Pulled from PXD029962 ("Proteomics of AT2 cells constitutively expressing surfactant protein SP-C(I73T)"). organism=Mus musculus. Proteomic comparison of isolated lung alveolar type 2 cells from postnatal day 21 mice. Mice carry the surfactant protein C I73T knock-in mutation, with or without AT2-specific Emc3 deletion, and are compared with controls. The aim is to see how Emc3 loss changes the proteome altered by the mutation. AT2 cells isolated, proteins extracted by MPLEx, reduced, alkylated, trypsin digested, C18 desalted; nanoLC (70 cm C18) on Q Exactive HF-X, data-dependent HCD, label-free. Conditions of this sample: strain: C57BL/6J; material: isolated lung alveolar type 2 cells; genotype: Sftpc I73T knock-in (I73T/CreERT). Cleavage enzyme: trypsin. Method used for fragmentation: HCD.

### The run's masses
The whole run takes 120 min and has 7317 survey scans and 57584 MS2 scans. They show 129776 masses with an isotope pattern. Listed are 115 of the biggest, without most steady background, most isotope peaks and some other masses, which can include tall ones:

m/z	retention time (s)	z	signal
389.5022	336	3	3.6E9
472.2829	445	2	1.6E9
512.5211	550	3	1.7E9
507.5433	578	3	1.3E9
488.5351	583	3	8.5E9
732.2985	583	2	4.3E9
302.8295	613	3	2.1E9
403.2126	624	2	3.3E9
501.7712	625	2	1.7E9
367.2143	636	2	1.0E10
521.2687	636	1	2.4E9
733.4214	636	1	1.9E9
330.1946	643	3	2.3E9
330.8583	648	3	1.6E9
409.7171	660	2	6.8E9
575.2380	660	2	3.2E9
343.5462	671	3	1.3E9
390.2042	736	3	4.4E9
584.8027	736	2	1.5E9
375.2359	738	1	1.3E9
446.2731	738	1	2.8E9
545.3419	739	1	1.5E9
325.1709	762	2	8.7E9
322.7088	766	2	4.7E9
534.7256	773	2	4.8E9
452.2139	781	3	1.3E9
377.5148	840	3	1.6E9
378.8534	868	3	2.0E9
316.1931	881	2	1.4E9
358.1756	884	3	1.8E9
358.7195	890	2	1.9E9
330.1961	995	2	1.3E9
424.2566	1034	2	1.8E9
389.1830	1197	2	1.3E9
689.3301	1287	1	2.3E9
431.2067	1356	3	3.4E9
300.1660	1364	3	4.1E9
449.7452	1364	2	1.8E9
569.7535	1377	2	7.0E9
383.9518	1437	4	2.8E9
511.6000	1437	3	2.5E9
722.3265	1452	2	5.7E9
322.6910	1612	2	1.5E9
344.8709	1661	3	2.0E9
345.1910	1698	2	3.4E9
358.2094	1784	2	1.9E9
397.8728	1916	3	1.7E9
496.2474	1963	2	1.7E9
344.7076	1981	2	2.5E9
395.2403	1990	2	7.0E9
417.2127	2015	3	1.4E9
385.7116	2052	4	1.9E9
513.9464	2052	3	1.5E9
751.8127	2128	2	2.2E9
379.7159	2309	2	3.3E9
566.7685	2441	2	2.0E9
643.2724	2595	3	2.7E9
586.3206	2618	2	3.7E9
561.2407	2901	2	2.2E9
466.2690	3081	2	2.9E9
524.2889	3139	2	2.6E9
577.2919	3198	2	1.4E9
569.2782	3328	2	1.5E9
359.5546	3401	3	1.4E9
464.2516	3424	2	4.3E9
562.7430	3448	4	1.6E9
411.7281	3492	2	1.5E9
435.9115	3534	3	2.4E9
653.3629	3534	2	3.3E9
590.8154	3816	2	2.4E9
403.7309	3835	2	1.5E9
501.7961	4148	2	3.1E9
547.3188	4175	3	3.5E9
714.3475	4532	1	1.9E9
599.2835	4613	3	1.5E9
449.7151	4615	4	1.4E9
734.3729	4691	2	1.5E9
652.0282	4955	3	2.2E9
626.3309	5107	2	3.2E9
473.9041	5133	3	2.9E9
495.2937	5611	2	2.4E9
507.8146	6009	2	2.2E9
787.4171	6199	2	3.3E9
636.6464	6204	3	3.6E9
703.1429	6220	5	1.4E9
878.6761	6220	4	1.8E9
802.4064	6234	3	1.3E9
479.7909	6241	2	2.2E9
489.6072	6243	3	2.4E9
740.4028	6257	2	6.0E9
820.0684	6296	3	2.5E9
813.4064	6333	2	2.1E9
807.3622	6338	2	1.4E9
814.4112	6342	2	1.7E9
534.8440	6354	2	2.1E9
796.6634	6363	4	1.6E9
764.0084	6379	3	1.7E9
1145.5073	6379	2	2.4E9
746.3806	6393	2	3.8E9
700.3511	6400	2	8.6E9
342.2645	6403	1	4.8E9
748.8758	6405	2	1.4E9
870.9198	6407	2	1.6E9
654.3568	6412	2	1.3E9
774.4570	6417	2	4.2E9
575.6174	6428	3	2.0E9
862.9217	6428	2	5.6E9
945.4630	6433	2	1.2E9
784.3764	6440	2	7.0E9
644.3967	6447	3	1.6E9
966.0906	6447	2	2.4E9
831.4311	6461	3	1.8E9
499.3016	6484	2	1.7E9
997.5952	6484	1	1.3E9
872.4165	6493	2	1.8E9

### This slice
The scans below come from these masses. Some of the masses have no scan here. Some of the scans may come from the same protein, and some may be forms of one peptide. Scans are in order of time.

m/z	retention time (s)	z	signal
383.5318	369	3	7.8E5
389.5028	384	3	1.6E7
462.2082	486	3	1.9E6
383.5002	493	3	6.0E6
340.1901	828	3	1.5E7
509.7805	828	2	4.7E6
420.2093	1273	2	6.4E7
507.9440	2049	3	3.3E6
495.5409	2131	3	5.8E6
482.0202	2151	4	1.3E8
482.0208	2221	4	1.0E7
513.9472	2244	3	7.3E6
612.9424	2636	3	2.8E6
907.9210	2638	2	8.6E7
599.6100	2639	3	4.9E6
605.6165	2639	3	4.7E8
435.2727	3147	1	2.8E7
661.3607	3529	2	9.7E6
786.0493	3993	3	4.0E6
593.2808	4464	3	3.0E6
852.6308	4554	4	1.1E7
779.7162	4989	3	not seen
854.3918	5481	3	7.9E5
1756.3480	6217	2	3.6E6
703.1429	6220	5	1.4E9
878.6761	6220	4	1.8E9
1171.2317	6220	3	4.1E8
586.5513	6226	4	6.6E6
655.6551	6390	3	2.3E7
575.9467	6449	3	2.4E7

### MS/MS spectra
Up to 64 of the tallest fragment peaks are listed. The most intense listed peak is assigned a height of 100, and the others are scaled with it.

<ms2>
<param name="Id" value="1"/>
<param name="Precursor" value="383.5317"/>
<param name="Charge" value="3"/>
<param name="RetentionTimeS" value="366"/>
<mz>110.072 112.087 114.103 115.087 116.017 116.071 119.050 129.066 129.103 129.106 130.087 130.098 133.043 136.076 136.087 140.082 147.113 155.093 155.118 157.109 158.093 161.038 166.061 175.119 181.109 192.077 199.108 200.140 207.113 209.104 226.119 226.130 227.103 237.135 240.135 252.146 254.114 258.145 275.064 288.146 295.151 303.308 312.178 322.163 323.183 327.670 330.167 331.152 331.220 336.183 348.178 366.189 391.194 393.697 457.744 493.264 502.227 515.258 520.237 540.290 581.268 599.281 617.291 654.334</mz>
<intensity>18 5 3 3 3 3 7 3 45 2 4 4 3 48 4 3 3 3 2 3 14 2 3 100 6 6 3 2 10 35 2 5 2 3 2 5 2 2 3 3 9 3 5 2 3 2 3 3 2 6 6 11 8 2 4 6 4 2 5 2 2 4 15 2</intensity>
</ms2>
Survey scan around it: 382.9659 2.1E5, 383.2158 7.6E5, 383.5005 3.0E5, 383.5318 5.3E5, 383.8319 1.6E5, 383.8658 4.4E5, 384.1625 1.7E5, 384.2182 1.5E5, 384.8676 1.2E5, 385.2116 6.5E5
Likeliest peptide: YAKDNPERR
Assignment confidence: almost certain, 99%
Competing matches: none close
Source protein: Heterogeneous nuclear ribonucleoprotein U-like protein 2 (Hnrnpul2, Q00PI9)
Ions assigned: 175.119: y1, 136.076: immonium Y, 158.093: y1-NH3, 207.113: a2, 336.183: y5++, 493.264: y8++, 112.087: immonium R-NH3, 457.744: y7++, 157.109: y1-H2O, 199.108: int PE-CO, 331.220: y2, 393.697: y6++, 540.290: y4-NH3, 200.140: int AK, 327.670: y5-NH3++, 654.334: y5-NH3, 227.103: int PE

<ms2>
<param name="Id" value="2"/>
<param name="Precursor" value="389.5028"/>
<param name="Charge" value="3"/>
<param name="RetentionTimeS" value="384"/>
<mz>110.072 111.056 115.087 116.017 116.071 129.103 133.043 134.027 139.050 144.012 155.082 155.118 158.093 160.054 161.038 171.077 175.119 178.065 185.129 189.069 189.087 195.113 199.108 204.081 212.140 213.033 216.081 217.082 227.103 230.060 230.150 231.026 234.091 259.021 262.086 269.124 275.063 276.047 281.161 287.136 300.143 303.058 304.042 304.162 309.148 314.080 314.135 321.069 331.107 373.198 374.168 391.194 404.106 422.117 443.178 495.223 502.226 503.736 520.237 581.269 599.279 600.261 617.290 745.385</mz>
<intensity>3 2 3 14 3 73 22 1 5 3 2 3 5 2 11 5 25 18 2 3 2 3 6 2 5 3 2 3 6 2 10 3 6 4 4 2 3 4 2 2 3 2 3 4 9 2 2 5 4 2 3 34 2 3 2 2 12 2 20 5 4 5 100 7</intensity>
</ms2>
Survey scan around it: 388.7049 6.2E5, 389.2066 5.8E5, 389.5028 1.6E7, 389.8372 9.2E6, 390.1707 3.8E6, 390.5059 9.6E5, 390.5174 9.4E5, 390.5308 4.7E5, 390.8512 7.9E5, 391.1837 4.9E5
Likeliest peptide: C[Carbamidomethyl]C[Carbamidomethyl]TKPESER
Assignment confidence: almost certain, 99%
Competing matches: none close
Source protein: Albumin (ALB, P02769, Bos taurus), a common contaminant
Ions assigned: 617.290: y5, 391.194: y3, 175.119: y1, 133.043: a1, 520.237: y4, 502.226: y4-H2O, 230.150: int TK, 309.148: y5++, 745.385: y6, 234.091: int C[Carbamidomethyl]T-CO, 227.103: int PE, 199.108: int PE-CO, 212.140: int TK-H2O, 158.093: y1-NH3, 600.261: y5-NH3, 321.069: b2, 304.162: y2, 262.086: int C[Carbamidomethyl]T, 599.279: y5-H2O, 422.117: b3, 300.143: y5-H2O++, 217.082: int ES, 374.168: y3-NH3, 373.198: y6++, 314.135: int PES, 303.058: b2-H2O, 404.106: b3-H2O, 503.736: y8++, 443.178: int PESE, 287.136: y2-NH3, 189.087: int ES-CO, 495.223: y8-NH3++

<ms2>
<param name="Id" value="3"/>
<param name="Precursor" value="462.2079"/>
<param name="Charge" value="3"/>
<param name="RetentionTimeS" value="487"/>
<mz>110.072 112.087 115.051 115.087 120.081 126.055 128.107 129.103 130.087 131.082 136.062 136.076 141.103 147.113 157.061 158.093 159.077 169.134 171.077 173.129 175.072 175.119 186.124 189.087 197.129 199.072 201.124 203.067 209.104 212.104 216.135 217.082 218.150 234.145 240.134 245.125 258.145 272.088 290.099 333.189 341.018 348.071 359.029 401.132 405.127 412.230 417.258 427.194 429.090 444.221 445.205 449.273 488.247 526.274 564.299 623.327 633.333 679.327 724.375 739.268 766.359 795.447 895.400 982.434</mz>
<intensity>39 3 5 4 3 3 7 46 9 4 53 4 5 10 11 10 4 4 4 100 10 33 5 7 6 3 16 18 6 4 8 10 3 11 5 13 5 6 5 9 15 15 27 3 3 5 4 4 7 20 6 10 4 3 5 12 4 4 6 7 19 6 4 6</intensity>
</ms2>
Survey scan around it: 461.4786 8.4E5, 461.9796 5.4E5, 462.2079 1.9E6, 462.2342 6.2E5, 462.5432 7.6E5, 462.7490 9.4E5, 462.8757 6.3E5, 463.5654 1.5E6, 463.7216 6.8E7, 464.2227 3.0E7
Likeliest peptide: SLSDSESDDSKSK
Assignment confidence: almost certain, 99%
Competing matches: none close
Source protein: Chromobox protein homolog 3 (Cbx3, P23198)
Ions assigned: 173.129: a2, 129.103: y1-H2O, 766.359: y7, 201.124: b2, 234.145: y2, 449.273: y4, 147.113: y1, 130.087: y1-NH3, 216.135: y2-H2O, 982.434: y9, 272.088: int SDS-H2O, 564.299: y5, 290.099: int SDS, 679.327: y6, 895.400: y8, 405.127: int SDDS

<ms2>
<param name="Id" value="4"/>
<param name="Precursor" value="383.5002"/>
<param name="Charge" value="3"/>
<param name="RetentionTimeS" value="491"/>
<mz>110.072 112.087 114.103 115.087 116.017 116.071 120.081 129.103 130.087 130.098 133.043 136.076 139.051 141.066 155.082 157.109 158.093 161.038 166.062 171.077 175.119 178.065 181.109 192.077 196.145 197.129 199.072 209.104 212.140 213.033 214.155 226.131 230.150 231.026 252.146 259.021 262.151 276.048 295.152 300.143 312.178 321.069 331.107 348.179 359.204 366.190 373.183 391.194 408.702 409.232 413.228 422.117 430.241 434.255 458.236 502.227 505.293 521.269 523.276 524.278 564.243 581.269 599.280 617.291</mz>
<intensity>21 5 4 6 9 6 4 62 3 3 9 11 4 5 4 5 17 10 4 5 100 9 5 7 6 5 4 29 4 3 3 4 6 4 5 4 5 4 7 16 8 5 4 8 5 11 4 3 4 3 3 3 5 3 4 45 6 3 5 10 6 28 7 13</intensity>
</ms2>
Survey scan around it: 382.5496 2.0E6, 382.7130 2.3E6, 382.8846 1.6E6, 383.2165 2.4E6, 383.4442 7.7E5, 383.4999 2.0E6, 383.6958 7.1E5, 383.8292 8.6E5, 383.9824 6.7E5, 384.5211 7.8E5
Likeliest peptide: unassigned

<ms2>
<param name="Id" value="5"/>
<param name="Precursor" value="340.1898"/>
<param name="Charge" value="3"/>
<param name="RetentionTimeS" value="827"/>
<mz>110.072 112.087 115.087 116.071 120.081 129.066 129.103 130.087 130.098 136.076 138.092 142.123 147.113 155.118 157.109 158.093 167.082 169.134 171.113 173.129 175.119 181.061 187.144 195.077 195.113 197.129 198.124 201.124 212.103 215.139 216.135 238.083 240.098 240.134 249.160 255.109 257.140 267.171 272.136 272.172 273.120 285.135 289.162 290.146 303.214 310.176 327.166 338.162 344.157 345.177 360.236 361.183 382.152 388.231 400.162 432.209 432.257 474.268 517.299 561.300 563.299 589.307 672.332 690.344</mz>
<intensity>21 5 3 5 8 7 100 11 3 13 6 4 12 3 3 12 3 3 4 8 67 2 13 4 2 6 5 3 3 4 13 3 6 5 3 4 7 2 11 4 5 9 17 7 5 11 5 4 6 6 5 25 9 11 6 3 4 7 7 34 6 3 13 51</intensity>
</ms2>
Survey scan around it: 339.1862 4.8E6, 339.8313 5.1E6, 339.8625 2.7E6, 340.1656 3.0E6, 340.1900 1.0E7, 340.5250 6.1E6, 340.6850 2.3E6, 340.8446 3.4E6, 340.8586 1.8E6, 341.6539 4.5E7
Likeliest peptide: ISKESLADR
Assignment confidence: almost certain, 99%
Competing matches: none close
Source protein: Heterogeneous nuclear ribonucleoprotein U-like protein 2 (Hnrnpul2, Q00PI9)
Ions assigned: 175.119: y1, 690.344: y6, 561.300: y5, 361.183: y3, 672.332: y6-H2O, 158.093: y1-NH3, 272.136: y2-H2O, 173.129: a2, 290.146: y2, 474.268: y4, 344.157: y3-NH3, 345.177: int SKE, 112.087: immonium R-NH3, 327.166: int SKE-H2O, 273.120: y2-NH3, 201.124: b2, 157.109: y1-H2O, 432.209: int SKES

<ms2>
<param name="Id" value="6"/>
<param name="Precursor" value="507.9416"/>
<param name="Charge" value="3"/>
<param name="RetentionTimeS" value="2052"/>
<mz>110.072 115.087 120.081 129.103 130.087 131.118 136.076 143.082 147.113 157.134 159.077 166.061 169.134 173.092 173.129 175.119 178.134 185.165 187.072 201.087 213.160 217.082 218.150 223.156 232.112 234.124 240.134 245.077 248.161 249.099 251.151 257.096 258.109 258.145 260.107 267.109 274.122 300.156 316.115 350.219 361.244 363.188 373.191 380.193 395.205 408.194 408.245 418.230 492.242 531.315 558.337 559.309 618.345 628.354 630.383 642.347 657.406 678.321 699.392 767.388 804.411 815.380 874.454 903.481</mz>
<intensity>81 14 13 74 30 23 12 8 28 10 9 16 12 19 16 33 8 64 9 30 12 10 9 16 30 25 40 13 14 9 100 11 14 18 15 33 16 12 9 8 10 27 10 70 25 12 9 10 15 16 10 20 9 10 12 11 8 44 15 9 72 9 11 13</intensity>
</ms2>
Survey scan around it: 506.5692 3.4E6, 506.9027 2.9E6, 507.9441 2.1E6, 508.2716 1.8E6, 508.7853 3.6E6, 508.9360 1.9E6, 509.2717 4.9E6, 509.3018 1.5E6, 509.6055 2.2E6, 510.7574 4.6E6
Likeliest peptide: LC[Carbamidomethyl]VLHEKT[Dehydrated]PVSEK
Assignment confidence: more likely than not, 75%
Competing matches: LC[Carbamidomethyl]VLHE[Dehydrated]KTPVSEK [less likely, 10%]
Source protein: Albumin (ALB, P02769, Bos taurus), a common contaminant
Ions assigned for the leading candidate: 110.072: immonium H, 129.103: y1-H2O, 130.087: y1-NH3, 147.113: y1, 363.188: y3, 559.309: y5, 173.092: y3-H2O++, 258.145: y2-H2O, 274.122: b2, 642.347: y6, 373.191: b3

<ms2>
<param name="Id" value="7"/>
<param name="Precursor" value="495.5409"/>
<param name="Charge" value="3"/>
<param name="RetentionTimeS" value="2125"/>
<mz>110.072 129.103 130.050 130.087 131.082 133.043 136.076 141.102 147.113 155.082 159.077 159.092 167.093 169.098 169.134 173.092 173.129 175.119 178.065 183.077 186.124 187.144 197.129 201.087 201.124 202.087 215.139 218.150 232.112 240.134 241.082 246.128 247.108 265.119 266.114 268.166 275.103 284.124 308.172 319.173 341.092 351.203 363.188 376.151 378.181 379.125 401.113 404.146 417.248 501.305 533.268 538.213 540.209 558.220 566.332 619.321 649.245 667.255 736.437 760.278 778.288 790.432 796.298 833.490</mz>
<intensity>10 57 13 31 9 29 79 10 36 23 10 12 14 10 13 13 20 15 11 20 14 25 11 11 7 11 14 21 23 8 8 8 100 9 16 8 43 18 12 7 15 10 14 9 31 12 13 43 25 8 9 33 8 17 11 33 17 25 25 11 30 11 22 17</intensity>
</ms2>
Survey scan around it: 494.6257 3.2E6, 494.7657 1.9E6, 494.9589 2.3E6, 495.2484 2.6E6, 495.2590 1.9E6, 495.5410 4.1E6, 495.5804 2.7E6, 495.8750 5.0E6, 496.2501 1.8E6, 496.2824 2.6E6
Likeliest peptide: EYEAT[Dehydrated]LEEC[Carbamidomethyl]C[Carbamidomethyl]AK
Assignment confidence: more likely than not, 70%
Competing matches: EYE[Dehydrated]ATLEEC[Carbamidomethyl]C[Carbamidomethyl]AK [less likely, 10%]; E[Dehydrated]YEATLEEC[Carbamidomethyl]C[Carbamidomethyl]AK [less likely, 5%]
Source protein: Albumin (ALB, P02769, Bos taurus), a common contaminant
Ions assigned for the leading candidate: 136.076: immonium Y, 129.103: y1-H2O, 404.146: b3-H2O, 275.103: b2-H2O, 147.113: y1, 538.213: y4, 130.087: y1-NH3, 378.181: y3, 778.288: y6-H2O, 133.043: immonium C(cam), 667.255: y5, 796.298: y6, 218.150: y2, 284.124: int EAT[Dehydrated], 649.245: y5-H2O, 558.220: b5-H2O, 266.114: int EAT[Dehydrated]-H2O, 265.119: a2, 268.166: int AT[Dehydrated]L, 201.124: y2-NH3

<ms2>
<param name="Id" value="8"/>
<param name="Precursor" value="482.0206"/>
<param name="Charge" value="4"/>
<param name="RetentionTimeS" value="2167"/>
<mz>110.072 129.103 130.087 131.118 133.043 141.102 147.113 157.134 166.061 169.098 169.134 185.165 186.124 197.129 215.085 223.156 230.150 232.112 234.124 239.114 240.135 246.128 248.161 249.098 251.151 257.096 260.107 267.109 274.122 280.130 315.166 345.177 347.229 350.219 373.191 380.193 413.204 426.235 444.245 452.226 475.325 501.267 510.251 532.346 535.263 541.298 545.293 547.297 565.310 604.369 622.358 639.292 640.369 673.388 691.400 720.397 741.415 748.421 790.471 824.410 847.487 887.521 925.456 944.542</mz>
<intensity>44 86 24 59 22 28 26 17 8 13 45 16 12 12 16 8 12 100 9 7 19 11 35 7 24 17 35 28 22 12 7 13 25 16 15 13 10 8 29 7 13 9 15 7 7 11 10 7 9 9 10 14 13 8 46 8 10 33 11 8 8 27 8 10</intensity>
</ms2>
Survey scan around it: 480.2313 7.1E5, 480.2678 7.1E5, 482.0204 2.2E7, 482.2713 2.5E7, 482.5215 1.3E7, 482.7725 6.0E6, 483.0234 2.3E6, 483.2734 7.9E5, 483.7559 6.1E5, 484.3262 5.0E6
Likeliest peptide: LC[Carbamidomethyl]VLHEK[Carbamidomethyl]TPVSEKVTK
Assignment confidence: about even, 40%
Competing matches: LC[Carbamidomethyl]VLH[Carbamidomethyl]EKTPVSEKVTK [less likely, 30%]; LC[Carbamidomethyl]VLHE[Carbamidomethyl]KTPVSEKVTK [less likely, 5%]
Source protein: Albumin (ALB, P02769, Bos taurus), a common contaminant, if the peptide is right
Ions assigned for the leading candidate: 129.103: y1-H2O, 691.400: y6, 110.072: immonium H, 248.161: y2, 444.245: int VSEK, 887.521: y8, 147.113: y1, 347.229: y3, 130.087: y1-NH3, 274.122: b2, 133.043: immonium C(cam), 350.219: int VLH, 373.191: b3, 510.251: int C[Carbamidomethyl]VLH, 380.193: int LHE, 345.177: int SEK, 475.325: y4, 640.369: int PVSEKV, 230.150: y2-H2O, 246.128: a2, 790.471: y7, 541.298: int PVSEK, 413.204: int PVSE, 604.369: y5, 565.310: int LHEK[Carbamidomethyl], 673.388: y6-H2O, 720.397: y12++, 452.226: int HEK[Carbamidomethyl]

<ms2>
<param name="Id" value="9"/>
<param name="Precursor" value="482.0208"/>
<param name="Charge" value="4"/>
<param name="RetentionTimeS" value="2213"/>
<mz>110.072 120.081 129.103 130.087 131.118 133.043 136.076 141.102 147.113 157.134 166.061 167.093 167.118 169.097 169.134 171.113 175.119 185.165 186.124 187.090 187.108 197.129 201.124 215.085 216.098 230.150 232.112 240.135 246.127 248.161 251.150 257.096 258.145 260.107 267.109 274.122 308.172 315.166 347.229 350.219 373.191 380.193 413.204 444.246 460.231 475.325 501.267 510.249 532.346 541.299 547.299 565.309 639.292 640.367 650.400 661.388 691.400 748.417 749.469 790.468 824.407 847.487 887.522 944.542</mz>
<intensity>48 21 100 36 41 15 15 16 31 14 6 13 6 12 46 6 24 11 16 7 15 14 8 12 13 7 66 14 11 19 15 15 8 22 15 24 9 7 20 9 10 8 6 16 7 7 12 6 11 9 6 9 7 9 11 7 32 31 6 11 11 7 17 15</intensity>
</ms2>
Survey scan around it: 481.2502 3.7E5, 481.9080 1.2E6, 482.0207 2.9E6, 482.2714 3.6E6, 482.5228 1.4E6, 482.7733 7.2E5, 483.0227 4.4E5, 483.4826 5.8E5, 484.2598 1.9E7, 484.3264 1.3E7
Likeliest peptide: LC[Carbamidomethyl]VLHEKTPVSEK[Carbamidomethyl]VTK
Assignment confidence: about even, 50%
Competing matches: LC[Carbamidomethyl]VLHEK[Carbamidomethyl]TPVSEKVTK [less likely, 10%]; LC[Carbamidomethyl]VLHEKTPVSE[Carbamidomethyl]KVTK [less likely, 5%]; LC[Carbamidomethyl]VLH[Carbamidomethyl]EKTPVSEKVTK [less likely, 5%]
Source protein: Albumin (ALB, P02769, Bos taurus), a common contaminant, if the peptide is right
Ions assigned for the leading candidate: 129.103: y1-H2O, 110.072: immonium H, 130.087: y1-NH3, 748.417: y6, 147.113: y1, 274.122: b2, 347.229: y3, 248.161: y2, 133.043: immonium C(cam), 944.542: y8, 501.267: int VSEK[Carbamidomethyl], 246.127: a2, 532.346: y4, 373.191: b3, 350.219: int VLH, 380.193: int LHE, 230.150: y2-H2O, 661.388: y5, 847.487: y7, 413.204: int PVSE, 510.249: int C[Carbamidomethyl]VLH

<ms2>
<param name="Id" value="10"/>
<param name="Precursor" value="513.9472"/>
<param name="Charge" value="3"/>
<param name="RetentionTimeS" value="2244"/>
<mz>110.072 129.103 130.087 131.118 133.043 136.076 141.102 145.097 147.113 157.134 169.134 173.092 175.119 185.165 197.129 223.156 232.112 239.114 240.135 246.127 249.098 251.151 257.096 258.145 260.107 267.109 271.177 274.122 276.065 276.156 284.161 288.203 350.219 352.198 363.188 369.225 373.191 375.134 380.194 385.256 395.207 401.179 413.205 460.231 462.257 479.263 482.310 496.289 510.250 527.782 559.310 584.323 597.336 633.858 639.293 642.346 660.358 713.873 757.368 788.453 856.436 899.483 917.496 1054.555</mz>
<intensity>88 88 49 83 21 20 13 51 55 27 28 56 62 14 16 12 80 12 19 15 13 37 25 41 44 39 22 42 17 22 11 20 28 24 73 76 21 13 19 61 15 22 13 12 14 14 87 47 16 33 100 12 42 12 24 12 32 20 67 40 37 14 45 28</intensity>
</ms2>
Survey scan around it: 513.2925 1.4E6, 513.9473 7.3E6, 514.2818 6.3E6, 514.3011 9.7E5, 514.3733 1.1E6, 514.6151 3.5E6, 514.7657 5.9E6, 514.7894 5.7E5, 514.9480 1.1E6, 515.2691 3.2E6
Likeliest peptide: LC[Carbamidomethyl]VLHEKTPVSEK
Assignment confidence: almost certain, 99%
Competing matches: none close
Source protein: Albumin (ALB, P02769, Bos taurus), a common contaminant
Ions assigned: 559.310: y5, 129.103: y1-H2O, 110.072: immonium H, 363.188: y3, 173.092: y3-H2O++, 147.113: y1, 130.087: y1-NH3, 917.496: y8, 274.122: b2, 258.145: y2-H2O, 788.453: y7, 527.782: y9++, 660.358: y6, 350.219: int VLH, 1054.555: y9, 276.156: y2, 373.191: b3, 133.043: immonium C(cam), 713.873: y12++, 380.194: int LHE, 510.250: int C[Carbamidomethyl]VLH, 246.127: a2, 395.207: int HEK, 899.483: y8-H2O, 479.263: int VLHE, 462.257: y4, 413.205: int PVSE, 584.323: y10++, 633.858: y11++, 642.346: y6-H2O, 284.161: int PVS
Probably mixed in: TAVC[Carbamidomethyl]DIPPR, 2+, precursor 514.77. Ions: 175.119: y1, 369.225: y3, 482.310: y4, 597.336: y5, 757.368: y6, 856.436: y7

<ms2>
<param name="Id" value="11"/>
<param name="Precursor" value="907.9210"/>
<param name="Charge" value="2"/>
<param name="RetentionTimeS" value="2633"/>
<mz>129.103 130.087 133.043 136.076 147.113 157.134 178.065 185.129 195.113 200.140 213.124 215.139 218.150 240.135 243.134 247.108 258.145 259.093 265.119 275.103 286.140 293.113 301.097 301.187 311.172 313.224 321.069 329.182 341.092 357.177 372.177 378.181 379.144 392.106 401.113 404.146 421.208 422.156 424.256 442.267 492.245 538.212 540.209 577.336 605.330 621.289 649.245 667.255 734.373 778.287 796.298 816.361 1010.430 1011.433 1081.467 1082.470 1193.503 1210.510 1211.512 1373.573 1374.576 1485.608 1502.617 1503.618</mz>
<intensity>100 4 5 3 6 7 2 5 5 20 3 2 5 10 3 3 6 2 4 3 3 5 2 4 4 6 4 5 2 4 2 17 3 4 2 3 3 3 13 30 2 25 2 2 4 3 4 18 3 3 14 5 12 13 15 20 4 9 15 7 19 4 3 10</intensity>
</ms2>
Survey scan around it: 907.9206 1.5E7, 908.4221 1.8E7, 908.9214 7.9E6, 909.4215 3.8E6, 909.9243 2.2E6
Likeliest peptide: LAKEYEATLEEC[Carbamidomethyl]C[Carbamidomethyl]AK
Assignment confidence: almost certain, 99%
Competing matches: none close
Source protein: Albumin (ALB, P02769, Bos taurus), a common contaminant
Ions assigned: 129.103: y1-H2O, 442.267: b4, 538.212: y4, 1082.470: y9 M+1, 200.140: y2-H2O, 667.255: y5, 378.181: y3, 1081.467: y9, 796.298: y6, 1011.433: y8 M+1, 424.256: b4-H2O, 1010.430: y8, 240.135: int KE-H2O, 1210.510: y10, 1373.573: y11, 157.134: a2, 258.145: int KE, 147.113: y1, 313.224: b3, 185.129: b2, 218.150: y2, 329.182: int AKE, 293.113: int EY, 133.043: immonium C(cam), 649.245: y5-H2O, 130.087: y1-NH3, 321.069: int C[Carbamidomethyl]C[Carbamidomethyl], 605.330: b5, 311.172: int AKE-H2O, 392.106: int C[Carbamidomethyl]C[Carbamidomethyl]A, 265.119: int EY-CO, 243.134: int LE, 1502.617: y12, 778.287: y6-H2O, 136.076: immonium Y, 421.208: int KEY, 734.373: b6, 275.103: int EY-H2O, 404.146: int EYE-H2O, 422.156: int EYE, 259.093: int EE, 577.336: a5, 372.177: int LEE, 492.245: int AKEY, 215.139: int TL

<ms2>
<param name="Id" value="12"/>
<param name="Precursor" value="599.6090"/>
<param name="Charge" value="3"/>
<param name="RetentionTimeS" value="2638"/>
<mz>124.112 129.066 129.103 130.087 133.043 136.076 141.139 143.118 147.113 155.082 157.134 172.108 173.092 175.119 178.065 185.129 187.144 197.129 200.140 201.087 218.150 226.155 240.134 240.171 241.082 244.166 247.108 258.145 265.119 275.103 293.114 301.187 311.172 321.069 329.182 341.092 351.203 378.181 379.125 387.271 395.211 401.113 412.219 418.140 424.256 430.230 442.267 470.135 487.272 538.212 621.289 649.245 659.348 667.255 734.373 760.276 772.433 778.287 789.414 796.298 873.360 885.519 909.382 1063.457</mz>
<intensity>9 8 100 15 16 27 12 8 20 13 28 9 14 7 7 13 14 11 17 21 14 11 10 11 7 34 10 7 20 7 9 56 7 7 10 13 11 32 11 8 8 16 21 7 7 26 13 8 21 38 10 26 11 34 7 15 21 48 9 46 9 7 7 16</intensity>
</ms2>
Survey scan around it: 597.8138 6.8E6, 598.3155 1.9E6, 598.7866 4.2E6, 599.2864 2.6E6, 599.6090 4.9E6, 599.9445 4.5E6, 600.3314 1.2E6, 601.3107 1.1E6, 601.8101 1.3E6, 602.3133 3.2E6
Compared with scan 11, this peptide measures about 18.02 Da lighter. Shared peaks include that scan's b4, b6, y1, y2, y3, y4, y5 and y6. Shifted by that mass: that scan's y9 to 1063.457.
Likeliest peptide: LAKEYEAT[Dehydrated]LEEC[Carbamidomethyl]C[Carbamidomethyl]AK
Assignment confidence: more likely than not, 80%
Competing matches: LAKEYEATLE[Dehydrated]EC[Carbamidomethyl]C[Carbamidomethyl]AK [less likely, 5%]
Source protein: Albumin (ALB, P02769, Bos taurus), a common contaminant
Ions assigned for the leading candidate: 129.103: y1-H2O, 778.287: y6-H2O, 796.298: y6, 538.212: y4, 667.255: y5, 378.181: y3, 157.134: a2, 136.076: immonium Y, 649.245: y5-H2O, 147.113: y1, 200.140: y2-H2O, 133.043: immonium C(cam), 1063.457: y9, 130.087: y1-NH3, 218.150: y2, 442.267: b4, 185.129: b2, 329.182: int AKE, 734.373: b6, 909.382: y7, 311.172: int AKE-H2O, 424.256: b4-H2O

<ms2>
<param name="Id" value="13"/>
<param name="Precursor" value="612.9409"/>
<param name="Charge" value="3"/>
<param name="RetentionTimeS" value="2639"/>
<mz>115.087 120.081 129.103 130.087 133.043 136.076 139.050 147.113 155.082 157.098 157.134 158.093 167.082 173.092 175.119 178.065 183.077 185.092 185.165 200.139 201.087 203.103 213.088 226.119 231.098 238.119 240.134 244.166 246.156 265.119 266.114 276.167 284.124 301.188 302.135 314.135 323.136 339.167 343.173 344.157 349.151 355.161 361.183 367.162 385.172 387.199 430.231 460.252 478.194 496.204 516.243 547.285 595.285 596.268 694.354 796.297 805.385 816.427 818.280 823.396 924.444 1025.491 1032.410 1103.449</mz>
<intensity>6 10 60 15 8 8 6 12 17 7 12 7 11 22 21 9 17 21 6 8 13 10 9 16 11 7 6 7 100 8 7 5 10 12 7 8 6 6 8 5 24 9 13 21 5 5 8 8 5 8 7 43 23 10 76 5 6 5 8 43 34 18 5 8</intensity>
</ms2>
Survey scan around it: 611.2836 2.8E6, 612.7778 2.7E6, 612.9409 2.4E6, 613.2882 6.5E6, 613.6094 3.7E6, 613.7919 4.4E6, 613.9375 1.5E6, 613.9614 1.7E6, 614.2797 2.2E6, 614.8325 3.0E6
Likeliest peptide: LAKEYEATLEEC[Carbamidomethyl]C[Carbamidomethyl]AK with a sodium ion in place of a proton (+21.982 Da) (unlocalised)
Assignment confidence: about even, 40%
Competing matches: none close
Source protein: Albumin (ALB, P02769, Bos taurus), a common contaminant, if the peptide is right
Ions assigned: 129.103: y1-H2O, 130.087: y1-NH3, 147.113: y1, 157.134: a2, 1103.449: y9, 133.043: immonium C(cam), 818.280: y6, 200.139: y2-H2O, 136.076: immonium Y, 1032.410: y8

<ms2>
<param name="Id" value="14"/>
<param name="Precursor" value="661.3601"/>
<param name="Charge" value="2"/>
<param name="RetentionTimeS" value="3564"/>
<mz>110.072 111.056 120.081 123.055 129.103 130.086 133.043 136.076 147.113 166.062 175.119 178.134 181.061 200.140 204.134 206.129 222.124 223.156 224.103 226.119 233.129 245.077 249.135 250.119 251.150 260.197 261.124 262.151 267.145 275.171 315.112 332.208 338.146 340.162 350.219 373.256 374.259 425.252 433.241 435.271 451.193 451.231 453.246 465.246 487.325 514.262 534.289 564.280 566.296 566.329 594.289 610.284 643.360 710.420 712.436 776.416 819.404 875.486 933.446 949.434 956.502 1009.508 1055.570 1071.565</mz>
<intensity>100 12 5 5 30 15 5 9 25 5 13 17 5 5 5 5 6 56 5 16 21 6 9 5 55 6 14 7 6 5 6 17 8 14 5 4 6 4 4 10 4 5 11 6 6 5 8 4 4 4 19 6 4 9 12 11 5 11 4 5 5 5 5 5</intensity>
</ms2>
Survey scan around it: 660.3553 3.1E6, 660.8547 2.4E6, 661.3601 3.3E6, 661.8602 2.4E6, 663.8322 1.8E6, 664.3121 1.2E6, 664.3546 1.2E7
Likeliest peptide: HLVDEP[Oxidation]QNLIK
Assignment confidence: about even, 60%
Competing matches: none close
Source protein: Albumin (ALB, P02769, Bos taurus), a common contaminant, if the peptide is right
Ions assigned: 110.072: immonium H, 223.156: a2, 251.150: b2, 129.103: y1-H2O, 147.113: y1, 594.289: b5, 332.208: b3-H2O, 130.086: y1-NH3, 465.246: b4, 245.077: int DE, 487.325: y4, 260.197: y2, 949.434: b8, 1071.565: y9, 350.219: b3, 566.296: a5

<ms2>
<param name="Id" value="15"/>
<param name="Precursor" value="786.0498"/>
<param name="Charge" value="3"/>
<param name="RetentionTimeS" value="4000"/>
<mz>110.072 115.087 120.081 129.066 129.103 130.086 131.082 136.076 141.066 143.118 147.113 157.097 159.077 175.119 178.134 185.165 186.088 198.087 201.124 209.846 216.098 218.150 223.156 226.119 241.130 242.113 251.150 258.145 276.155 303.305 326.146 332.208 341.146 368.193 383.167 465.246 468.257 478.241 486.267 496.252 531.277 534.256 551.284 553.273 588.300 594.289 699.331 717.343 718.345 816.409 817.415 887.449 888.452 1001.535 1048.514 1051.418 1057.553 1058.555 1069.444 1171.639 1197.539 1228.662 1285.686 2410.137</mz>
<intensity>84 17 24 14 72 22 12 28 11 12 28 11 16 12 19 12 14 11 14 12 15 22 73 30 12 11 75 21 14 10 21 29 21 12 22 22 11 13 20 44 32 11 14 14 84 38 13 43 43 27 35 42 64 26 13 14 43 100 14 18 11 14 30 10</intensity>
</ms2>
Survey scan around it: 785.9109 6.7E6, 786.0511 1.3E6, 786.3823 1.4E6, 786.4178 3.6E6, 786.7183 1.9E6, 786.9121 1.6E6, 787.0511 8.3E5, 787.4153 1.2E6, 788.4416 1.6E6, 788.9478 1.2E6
Likeliest peptide: HLVDEPQNLIKQN[Deamidated]C[Carbamidomethyl]DQFEK
Assignment confidence: about even, 60%
Competing matches: HLVDEPQNLIKQ[Deamidated]NC[Carbamidomethyl]DQFEK [less likely, 25%]
Source protein: Albumin (ALB, P02769, Bos taurus), a common contaminant
Ions assigned for the leading candidate: 110.072: immonium H, 251.150: b2, 223.156: a2, 129.103: y1-H2O, 594.289: b5, 332.208: b3-H2O, 147.113: y1, 120.081: immonium F, 130.086: y1-NH3, 465.246: b4, 258.145: y2-H2O, 1051.418: y8-H2O, 276.155: y2, 551.284: y4, 534.256: y4-NH3

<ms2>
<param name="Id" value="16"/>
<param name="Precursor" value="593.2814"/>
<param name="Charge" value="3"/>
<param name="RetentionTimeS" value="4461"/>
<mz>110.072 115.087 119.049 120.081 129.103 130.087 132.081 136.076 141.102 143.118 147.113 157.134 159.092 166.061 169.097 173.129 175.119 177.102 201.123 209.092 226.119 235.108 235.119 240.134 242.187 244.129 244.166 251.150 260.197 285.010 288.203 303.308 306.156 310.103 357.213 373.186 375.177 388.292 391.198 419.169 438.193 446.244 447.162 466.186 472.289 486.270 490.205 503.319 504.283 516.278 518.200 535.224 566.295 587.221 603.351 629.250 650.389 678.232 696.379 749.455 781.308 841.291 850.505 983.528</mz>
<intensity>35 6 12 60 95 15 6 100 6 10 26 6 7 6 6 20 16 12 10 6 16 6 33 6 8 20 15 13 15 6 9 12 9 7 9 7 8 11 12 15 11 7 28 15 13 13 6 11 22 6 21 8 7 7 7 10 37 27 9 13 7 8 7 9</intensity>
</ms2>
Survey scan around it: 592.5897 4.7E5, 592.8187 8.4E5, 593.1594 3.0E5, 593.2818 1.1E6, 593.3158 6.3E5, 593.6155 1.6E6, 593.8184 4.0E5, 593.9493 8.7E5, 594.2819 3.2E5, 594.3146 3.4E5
Likeliest peptide: D[Dehydrated]DPHAC[Carbamidomethyl]YSTVFDKLK
Assignment confidence: about even, 45%
Competing matches: DD[Dehydrated]PHAC[Carbamidomethyl]YSTVFDKLK [about even, 45%]
Source protein: Albumin (ALB, P02769, Bos taurus), a common contaminant
Ions assigned for the leading candidate: 136.076: immonium Y, 129.103: y1-H2O, 120.081: immonium F, 650.389: y5, 110.072: immonium H, 235.119: int PH, 447.162: b4, 678.232: b6, 147.113: y1, 504.283: int FDKL, 518.200: b5, 244.129: int DK, 173.129: int TV-CO, 419.169: a4, 130.087: y1-NH3, 466.186: int PHAC[Carbamidomethyl], 260.197: y2, 749.455: y6, 391.198: int FDK, 503.319: y4, 388.292: y3, 629.250: b11-H2O++, 201.123: int TV, 357.213: int DKL, 306.156: int PHA, 242.187: y2-H2O, 841.291: b7, 310.103: b3, 850.505: y7, 490.205: a5

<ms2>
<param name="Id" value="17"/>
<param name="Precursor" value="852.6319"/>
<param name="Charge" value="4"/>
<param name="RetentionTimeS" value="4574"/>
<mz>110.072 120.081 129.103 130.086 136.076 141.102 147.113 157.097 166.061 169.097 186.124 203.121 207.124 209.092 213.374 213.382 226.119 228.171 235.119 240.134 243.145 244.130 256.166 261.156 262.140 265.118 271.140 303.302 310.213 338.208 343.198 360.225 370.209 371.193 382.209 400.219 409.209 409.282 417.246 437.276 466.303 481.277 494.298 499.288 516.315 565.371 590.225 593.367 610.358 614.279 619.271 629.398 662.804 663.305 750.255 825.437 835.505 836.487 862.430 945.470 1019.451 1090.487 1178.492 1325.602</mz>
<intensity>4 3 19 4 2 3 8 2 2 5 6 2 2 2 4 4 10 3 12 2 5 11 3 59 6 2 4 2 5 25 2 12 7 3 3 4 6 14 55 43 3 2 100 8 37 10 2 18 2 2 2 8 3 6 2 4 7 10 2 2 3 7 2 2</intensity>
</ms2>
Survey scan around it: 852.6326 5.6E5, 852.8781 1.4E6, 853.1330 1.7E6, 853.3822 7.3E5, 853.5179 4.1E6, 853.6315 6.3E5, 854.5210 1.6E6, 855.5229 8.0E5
Likeliest peptide: LAK[Carbamidomethyl]EYEATLEEC[Carbamidomethyl]C[Carbamidomethyl]AKDDPHAC[Carbamidomethyl]YSTVFDK
Assignment confidence: less likely, 25%
Competing matches: [Carbamidomethyl]-LAKEYEATLEEC[Carbamidomethyl]C[Carbamidomethyl]AKDDPHAC[Carbamidomethyl]YSTVFDK [less likely, 10%]
Source protein: Albumin (ALB, P02769, Bos taurus), a common contaminant, if the peptide is right
Ions assigned for the leading candidate: 129.103: y1-H2O, 244.130: y2-H2O, 499.288: b4, 147.113: y1, 1090.487: y9, 409.209: y3, 262.140: y2, 130.086: y1-NH3, 110.072: immonium H, 1019.451: y8, 662.804: y11++, 120.081: immonium F, 481.277: b4-H2O, 862.430: b7, 945.470: b8-H2O, 136.076: immonium Y, 614.279: y10++

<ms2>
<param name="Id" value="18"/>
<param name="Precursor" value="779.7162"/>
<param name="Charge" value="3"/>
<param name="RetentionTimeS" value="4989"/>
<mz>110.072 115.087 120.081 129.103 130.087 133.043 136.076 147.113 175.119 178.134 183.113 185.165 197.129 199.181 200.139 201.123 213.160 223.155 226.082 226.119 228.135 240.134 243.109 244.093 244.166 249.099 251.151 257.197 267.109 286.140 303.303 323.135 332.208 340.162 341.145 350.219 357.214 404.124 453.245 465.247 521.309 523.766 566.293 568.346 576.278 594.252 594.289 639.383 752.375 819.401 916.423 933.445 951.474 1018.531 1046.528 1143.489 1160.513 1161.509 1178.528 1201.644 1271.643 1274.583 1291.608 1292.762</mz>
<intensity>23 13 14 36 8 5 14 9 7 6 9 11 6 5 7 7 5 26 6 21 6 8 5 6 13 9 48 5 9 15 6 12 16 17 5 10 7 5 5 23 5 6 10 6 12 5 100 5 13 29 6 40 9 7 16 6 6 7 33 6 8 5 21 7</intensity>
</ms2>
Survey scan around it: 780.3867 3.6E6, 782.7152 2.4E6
Likeliest peptide: HLVDEPQNLIKQNC[Carbamidomethyl]DQFE[Dehydrated]K
Assignment confidence: more likely than not, 75%
Competing matches: HLVDEPQNLIKQNC[Carbamidomethyl]D[Dehydrated]QFEK [less likely, 10%]
Source protein: Albumin (ALB, P02769, Bos taurus), a common contaminant
Ions assigned for the leading candidate: 594.289: b5, 251.151: b2, 933.445: b8, 129.103: y1-H2O, 1178.528: y9, 819.401: b7, 223.155: a2, 465.247: b4, 110.072: immonium H, 226.119: int PQ, 1291.608: y10, 340.162: int PQN, 1046.528: b9, 332.208: b3-H2O, 120.081: immonium F, 576.278: b5-H2O, 185.165: int LV-CO, 350.219: b3, 566.293: a5, 147.113: y1, 240.134: y2-H2O, 130.087: y1-NH3, 200.139: int NL-CO, 1018.531: a9, 1161.509: y9-NH3, 244.093: int DQ, 523.766: b9++, 1160.513: y9-H2O, 228.135: int NL, 916.423: b8-NH3, 243.109: int QN, 213.160: int LV, 1274.583: y10-NH3, 453.245: int PQNL, 404.124: int C[Carbamidomethyl]DQ, 133.043: immonium C(cam)

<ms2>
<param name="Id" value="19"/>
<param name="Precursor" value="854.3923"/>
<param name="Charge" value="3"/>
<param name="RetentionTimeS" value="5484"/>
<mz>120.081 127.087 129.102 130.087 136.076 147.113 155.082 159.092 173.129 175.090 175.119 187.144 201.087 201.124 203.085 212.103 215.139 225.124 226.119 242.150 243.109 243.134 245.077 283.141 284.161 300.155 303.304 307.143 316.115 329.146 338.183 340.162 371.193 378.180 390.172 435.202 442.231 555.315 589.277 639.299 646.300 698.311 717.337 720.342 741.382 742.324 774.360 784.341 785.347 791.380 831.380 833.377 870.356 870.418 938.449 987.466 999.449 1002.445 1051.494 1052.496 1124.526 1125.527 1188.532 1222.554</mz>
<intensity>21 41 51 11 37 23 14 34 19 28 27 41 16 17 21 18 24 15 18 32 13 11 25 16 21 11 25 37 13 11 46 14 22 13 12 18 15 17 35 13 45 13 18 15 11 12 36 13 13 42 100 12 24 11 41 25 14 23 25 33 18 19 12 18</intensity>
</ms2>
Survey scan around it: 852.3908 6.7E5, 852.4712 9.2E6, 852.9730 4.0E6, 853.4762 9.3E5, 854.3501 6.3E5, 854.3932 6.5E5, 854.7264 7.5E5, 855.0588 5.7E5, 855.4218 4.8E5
Likeliest peptide: LQEALDAEM[Oxidation]LEDEAGVGGAGPGGAC[Carbamidomethyl]K
Assignment confidence: almost certain, 99%
Competing matches: none close
Source protein: Heterogeneous nuclear ribonucleoprotein U-like protein 2 (Hnrnpul2, Q00PI9)
Ions assigned: 831.380: y10, 129.102: y1-H2O, 646.300: y7, 307.143: y2, 774.360: y9, 589.277: y6, 242.150: b2, 987.466: y12, 147.113: y1, 371.193: b3, 226.119: int AGP, 212.103: int GPG, 435.202: y4, 717.337: y8, 555.315: b5, 283.141: int GAGP, 225.124: b2-NH3, 442.231: b4, 999.449: b9-H2O, 378.180: y3, 316.115: int DAE, 243.109: int GGAG, 390.172: int EM[Oxidation]L, 741.382: b7, 870.418: b8, 329.146: int QEA, 130.087: y1-NH3, 300.155: int ALD

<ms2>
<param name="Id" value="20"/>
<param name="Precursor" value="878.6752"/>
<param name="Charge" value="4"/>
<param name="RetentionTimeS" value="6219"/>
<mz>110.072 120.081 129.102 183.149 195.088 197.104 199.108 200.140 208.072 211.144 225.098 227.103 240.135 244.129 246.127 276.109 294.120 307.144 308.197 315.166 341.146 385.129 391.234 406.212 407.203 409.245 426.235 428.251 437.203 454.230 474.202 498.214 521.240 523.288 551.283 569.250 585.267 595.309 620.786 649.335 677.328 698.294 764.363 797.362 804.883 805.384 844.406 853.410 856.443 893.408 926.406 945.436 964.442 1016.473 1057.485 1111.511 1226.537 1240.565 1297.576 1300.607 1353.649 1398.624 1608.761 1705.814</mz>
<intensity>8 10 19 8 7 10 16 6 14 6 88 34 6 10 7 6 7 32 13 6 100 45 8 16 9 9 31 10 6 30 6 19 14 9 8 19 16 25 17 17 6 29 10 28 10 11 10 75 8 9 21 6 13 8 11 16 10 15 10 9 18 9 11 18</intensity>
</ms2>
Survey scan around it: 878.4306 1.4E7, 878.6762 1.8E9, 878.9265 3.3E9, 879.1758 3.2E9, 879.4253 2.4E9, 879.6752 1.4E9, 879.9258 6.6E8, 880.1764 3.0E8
Likeliest peptide: SHC[Carbamidomethyl]IAEVEKDAIPENLPPLTADFAEDKDVC[Carbamidomethyl]K
Assignment confidence: almost certain, 99%
Competing matches: none close
Source protein: Albumin (ALB, P02769, Bos taurus), a common contaminant
Ions assigned: 341.146: int PEN, 225.098: b2, 853.410: y15++, 385.129: b3, 227.103: int PE, 307.144: y2, 454.230: int IPEN, 698.294: b6, 797.362: b7, 595.309: int PPLTAD, 926.406: b8, 498.214: b4, 129.102: y1-H2O, 569.250: b5, 1705.814: y15, 1353.649: b12, 649.335: y5, 620.786: b11++, 585.267: b10++, 199.108: int PE-CO, 406.212: y3, 1111.511: y9, 1240.565: b11, 521.240: y4, 964.442: y8, 308.197: int LPP, 805.384: y14++ M+1, 1608.761: y14, 120.081: immonium F, 1226.537: y10, 764.363: y6, 244.129: int KD, 804.883: y14++, 844.406: y15-H2O++, 197.104: a2, 1297.576: y11, 428.251: int KDAI, 1398.624: y12, 893.408: y7, 409.245: int PPLT, 551.283: int PENLP, 110.072: immonium H, 183.149: int IP-CO, 211.144: int IP, 474.202: int C[Carbamidomethyl]IAE, 677.328: b12++, 315.166: int KDA

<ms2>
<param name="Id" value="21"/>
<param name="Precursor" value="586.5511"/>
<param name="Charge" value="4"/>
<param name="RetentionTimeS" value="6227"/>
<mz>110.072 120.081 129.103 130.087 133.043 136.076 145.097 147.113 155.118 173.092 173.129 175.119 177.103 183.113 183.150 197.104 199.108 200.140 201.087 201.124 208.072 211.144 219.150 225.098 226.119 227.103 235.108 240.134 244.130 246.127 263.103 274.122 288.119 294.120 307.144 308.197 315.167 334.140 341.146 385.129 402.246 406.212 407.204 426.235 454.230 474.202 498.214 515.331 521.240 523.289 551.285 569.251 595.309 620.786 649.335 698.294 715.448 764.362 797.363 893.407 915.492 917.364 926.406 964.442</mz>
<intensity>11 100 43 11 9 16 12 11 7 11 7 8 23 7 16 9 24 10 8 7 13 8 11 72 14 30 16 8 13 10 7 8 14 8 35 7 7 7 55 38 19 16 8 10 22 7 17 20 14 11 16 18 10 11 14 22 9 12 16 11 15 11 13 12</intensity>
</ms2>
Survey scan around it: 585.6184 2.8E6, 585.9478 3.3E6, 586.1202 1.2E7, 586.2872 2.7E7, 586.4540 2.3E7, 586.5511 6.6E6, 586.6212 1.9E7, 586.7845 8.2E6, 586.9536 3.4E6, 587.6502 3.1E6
Relative to scan 20, this peptide measures about 1168.50 Da lighter. Recurring here: that scan's y2, y3, y4, y5, y6, y7 and y8.
Likeliest peptide: AIPENLPPLTADFAEDKDVC[Carbamidomethyl]K
Assignment confidence: highly likely, 90%
Competing matches: none close
Source protein: Albumin (ALB, P02769, Bos taurus), a common contaminant
Ions assigned: 120.081: immonium F, 341.146: int PEN, 129.103: y1-H2O, 307.144: y2, 454.230: int IPEN, 551.285: int PENLP, 406.212: y3, 649.335: y5, 521.240: y4, 288.119: int TAD, 764.362: y6, 964.442: y8, 147.113: y1, 893.407: y7, 130.087: y1-NH3, 595.309: int PPLTAD, 133.043: immonium C(cam), 334.140: int ADF, 308.197: int LPP

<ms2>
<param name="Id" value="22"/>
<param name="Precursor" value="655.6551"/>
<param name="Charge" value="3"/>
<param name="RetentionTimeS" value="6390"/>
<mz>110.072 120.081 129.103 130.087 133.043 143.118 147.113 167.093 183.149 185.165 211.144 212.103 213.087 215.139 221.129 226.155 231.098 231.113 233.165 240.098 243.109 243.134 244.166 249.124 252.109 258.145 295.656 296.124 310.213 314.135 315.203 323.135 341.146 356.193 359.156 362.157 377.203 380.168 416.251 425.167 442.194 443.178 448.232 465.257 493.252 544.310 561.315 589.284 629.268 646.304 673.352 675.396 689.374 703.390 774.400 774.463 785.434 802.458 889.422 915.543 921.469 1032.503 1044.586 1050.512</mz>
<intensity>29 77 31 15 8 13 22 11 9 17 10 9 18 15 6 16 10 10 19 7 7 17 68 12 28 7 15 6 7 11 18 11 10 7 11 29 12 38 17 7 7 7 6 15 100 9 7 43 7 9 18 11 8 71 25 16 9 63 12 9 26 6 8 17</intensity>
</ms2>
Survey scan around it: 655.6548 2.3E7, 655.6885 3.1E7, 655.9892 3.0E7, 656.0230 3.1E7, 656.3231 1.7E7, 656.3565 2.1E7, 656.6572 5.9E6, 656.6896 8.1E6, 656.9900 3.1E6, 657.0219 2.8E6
Likeliest peptide: [Carbamidomethyl]-LFTFHADIC[Carbamidomethyl]TLPDTEK
Assignment confidence: less likely, 35%
Competing matches: LFTFH[Carbamidomethyl]ADIC[Carbamidomethyl]TLPDTEK [less likely, 5%]
Source protein: Albumin (ALB, P02769, Bos taurus), a common contaminant, if the peptide is right
Ions assigned for the leading candidate: 120.081: immonium F, 589.284: y5, 129.103: y1-H2O, 110.072: immonium H, 774.400: b6, 147.113: y1, 130.087: y1-NH3, 143.118: a1, 889.422: b7, 377.203: y3, 314.135: int PDT, 133.043: immonium C(cam), 443.178: int PDTE, 258.145: y2-H2O, 296.124: int PDT-H2O

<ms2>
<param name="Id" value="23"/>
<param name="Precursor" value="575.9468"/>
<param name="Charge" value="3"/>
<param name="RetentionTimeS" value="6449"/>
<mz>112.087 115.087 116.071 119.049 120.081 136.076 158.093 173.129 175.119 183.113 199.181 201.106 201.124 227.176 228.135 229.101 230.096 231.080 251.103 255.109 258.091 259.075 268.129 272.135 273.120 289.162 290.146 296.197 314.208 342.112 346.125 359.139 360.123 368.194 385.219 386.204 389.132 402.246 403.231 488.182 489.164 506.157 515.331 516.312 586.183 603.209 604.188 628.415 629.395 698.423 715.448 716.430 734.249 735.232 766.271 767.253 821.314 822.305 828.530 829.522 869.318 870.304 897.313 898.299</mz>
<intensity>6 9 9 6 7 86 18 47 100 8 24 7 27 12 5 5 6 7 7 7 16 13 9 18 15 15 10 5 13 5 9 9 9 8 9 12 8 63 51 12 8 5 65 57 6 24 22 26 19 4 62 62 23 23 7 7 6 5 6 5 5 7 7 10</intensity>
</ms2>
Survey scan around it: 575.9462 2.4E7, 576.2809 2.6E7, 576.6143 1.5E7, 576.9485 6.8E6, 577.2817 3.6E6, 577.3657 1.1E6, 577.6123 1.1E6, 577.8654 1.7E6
Likeliest peptide: MPC[Carbamidomethyl]TEDYLSLILN[Deamidated]R
Assignment confidence: about even, 40%
Competing matches: MPC[Carbamidomethyl]TEDYLSLILNR with an M+1 precursor [less likely, 10%]
Source protein: Albumin (ALB, P02769, Bos taurus), a common contaminant, if the peptide is right
Ions assigned for the leading candidate: 175.119: y1, 136.076: immonium Y, 716.430: y6, 516.312: y4, 403.231: y3, 173.129: int LS-CO, 201.124: int LS, 603.209: int PC[Carbamidomethyl]TED, 199.181: int LI-CO, 734.249: b6, 629.395: y5, 272.135: y2-H2O, 158.093: y1-NH3, 258.091: int PC[Carbamidomethyl], 273.120: y2-NH3, 314.208: int LSL, 386.204: y3-NH3, 488.182: int PC[Carbamidomethyl]TE, 227.176: int LI, 290.146: y2, 385.219: y3-H2O, 346.125: int TED, 359.139: int PC[Carbamidomethyl]T, 183.113: int LS-H2O, 389.132: b3, 897.313: b7, 766.271: int PC[Carbamidomethyl]TEDY, 201.106: a2, 112.087: immonium R-NH3, 230.096: int PC[Carbamidomethyl]-CO, 506.157: int C[Carbamidomethyl]TED, 869.318: a7, 296.197: int LSL-H2O, 829.522: y7, 229.101: b2, 698.423: y6-H2O

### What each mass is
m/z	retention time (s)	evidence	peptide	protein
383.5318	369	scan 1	YAKDNPERR	Hnrnpul2
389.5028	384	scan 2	C[Carbamidomethyl]C[Carbamidomethyl]TKPESER	ALB of Bos taurus, a contaminant
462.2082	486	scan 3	SLSDSESDDSKSK	Cbx3
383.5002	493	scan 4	no label	-
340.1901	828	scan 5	ISKESLADR	Hnrnpul2
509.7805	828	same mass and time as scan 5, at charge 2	ISKESLADR	Hnrnpul2
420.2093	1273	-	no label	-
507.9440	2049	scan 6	LC[Carbamidomethyl]VLHEKT[Dehydrated]PVSEK (site uncertain)	ALB of Bos taurus, a contaminant
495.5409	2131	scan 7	EYEAT[Dehydrated]LEEC[Carbamidomethyl]C[Carbamidomethyl]AK (site uncertain)	ALB of Bos taurus, a contaminant
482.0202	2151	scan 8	LC[Carbamidomethyl]VLHEK[Carbamidomethyl]TPVSEKVTK (only a guess)	ALB of Bos taurus, a contaminant, if the peptide is right
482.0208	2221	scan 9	LC[Carbamidomethyl]VLHEKTPVSEK[Carbamidomethyl]VTK (uncertain)	ALB of Bos taurus, a contaminant, if the peptide is right
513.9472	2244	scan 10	LC[Carbamidomethyl]VLHEKTPVSEK	ALB of Bos taurus, a contaminant
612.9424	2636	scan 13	LAKEYEATLEEC[Carbamidomethyl]C[Carbamidomethyl]AK + a sodium ion in place of a proton (+21.982 Da) (site open) (only a guess)	ALB of Bos taurus, a contaminant, if the peptide is right
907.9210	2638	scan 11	LAKEYEATLEEC[Carbamidomethyl]C[Carbamidomethyl]AK	ALB of Bos taurus, a contaminant
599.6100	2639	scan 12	LAKEYEAT[Dehydrated]LEEC[Carbamidomethyl]C[Carbamidomethyl]AK (site uncertain)	ALB of Bos taurus, a contaminant
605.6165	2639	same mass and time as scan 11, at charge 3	LAKEYEATLEEC[Carbamidomethyl]C[Carbamidomethyl]AK	ALB of Bos taurus, a contaminant
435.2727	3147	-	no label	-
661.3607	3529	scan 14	HLVDEP[Oxidation]QNLIK (uncertain)	ALB of Bos taurus, a contaminant, if the peptide is right
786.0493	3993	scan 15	HLVDEPQNLIKQN[Deamidated]C[Carbamidomethyl]DQFEK (site uncertain)	ALB of Bos taurus, a contaminant
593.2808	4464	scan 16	D[Dehydrated]DPHAC[Carbamidomethyl]YSTVFDKLK (site uncertain)	ALB of Bos taurus, a contaminant
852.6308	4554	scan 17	LAK[Carbamidomethyl]EYEATLEEC[Carbamidomethyl]C[Carbamidomethyl]AKDDPHAC[Carbamidomethyl]YSTVFDK (only a guess)	ALB of Bos taurus, a contaminant, if the peptide is right
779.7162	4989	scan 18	HLVDEPQNLIKQNC[Carbamidomethyl]DQFE[Dehydrated]K (site uncertain)	ALB of Bos taurus, a contaminant
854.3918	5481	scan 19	LQEALDAEM[Oxidation]LEDEAGVGGAGPGGAC[Carbamidomethyl]K	Hnrnpul2
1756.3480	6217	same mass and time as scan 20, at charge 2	SHC[Carbamidomethyl]IAEVEKDAIPENLPPLTADFAEDKDVC[Carbamidomethyl]K	ALB of Bos taurus, a contaminant
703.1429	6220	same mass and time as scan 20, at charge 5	SHC[Carbamidomethyl]IAEVEKDAIPENLPPLTADFAEDKDVC[Carbamidomethyl]K	ALB of Bos taurus, a contaminant
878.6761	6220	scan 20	SHC[Carbamidomethyl]IAEVEKDAIPENLPPLTADFAEDKDVC[Carbamidomethyl]K	ALB of Bos taurus, a contaminant
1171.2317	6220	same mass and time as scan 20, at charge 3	SHC[Carbamidomethyl]IAEVEKDAIPENLPPLTADFAEDKDVC[Carbamidomethyl]K	ALB of Bos taurus, a contaminant
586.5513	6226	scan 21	AIPENLPPLTADFAEDKDVC[Carbamidomethyl]K	ALB of Bos taurus, a contaminant
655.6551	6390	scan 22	[Carbamidomethyl]-LFTFHADIC[Carbamidomethyl]TLPDTEK (only a guess)	ALB of Bos taurus, a contaminant, if the peptide is right
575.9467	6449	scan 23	MPC[Carbamidomethyl]TEDYLSLILN[Deamidated]R (only a guess)	ALB of Bos taurus, a contaminant, if the peptide is right

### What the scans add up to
- Scans 1, 5 and 19: 3 peptides of Heterogeneous nuclear ribonucleoprotein U-like protein 2 (Hnrnpul2, Q00PI9). These scans cover residues 33-58, 387-395 and 470-478 of its 745 residues.
- Scans 2, 6, 7, 10, 11, 12, 15, 16, 18, 20 and 21: 8 peptides of Albumin (ALB, P02769, Bos taurus), a common contaminant. These scans cover residues 310-340, 372-420, 460-468 and 483-495 of its 607 residues. Scans 8, 9, 13, 14, 17, 22 and 23 may belong here too.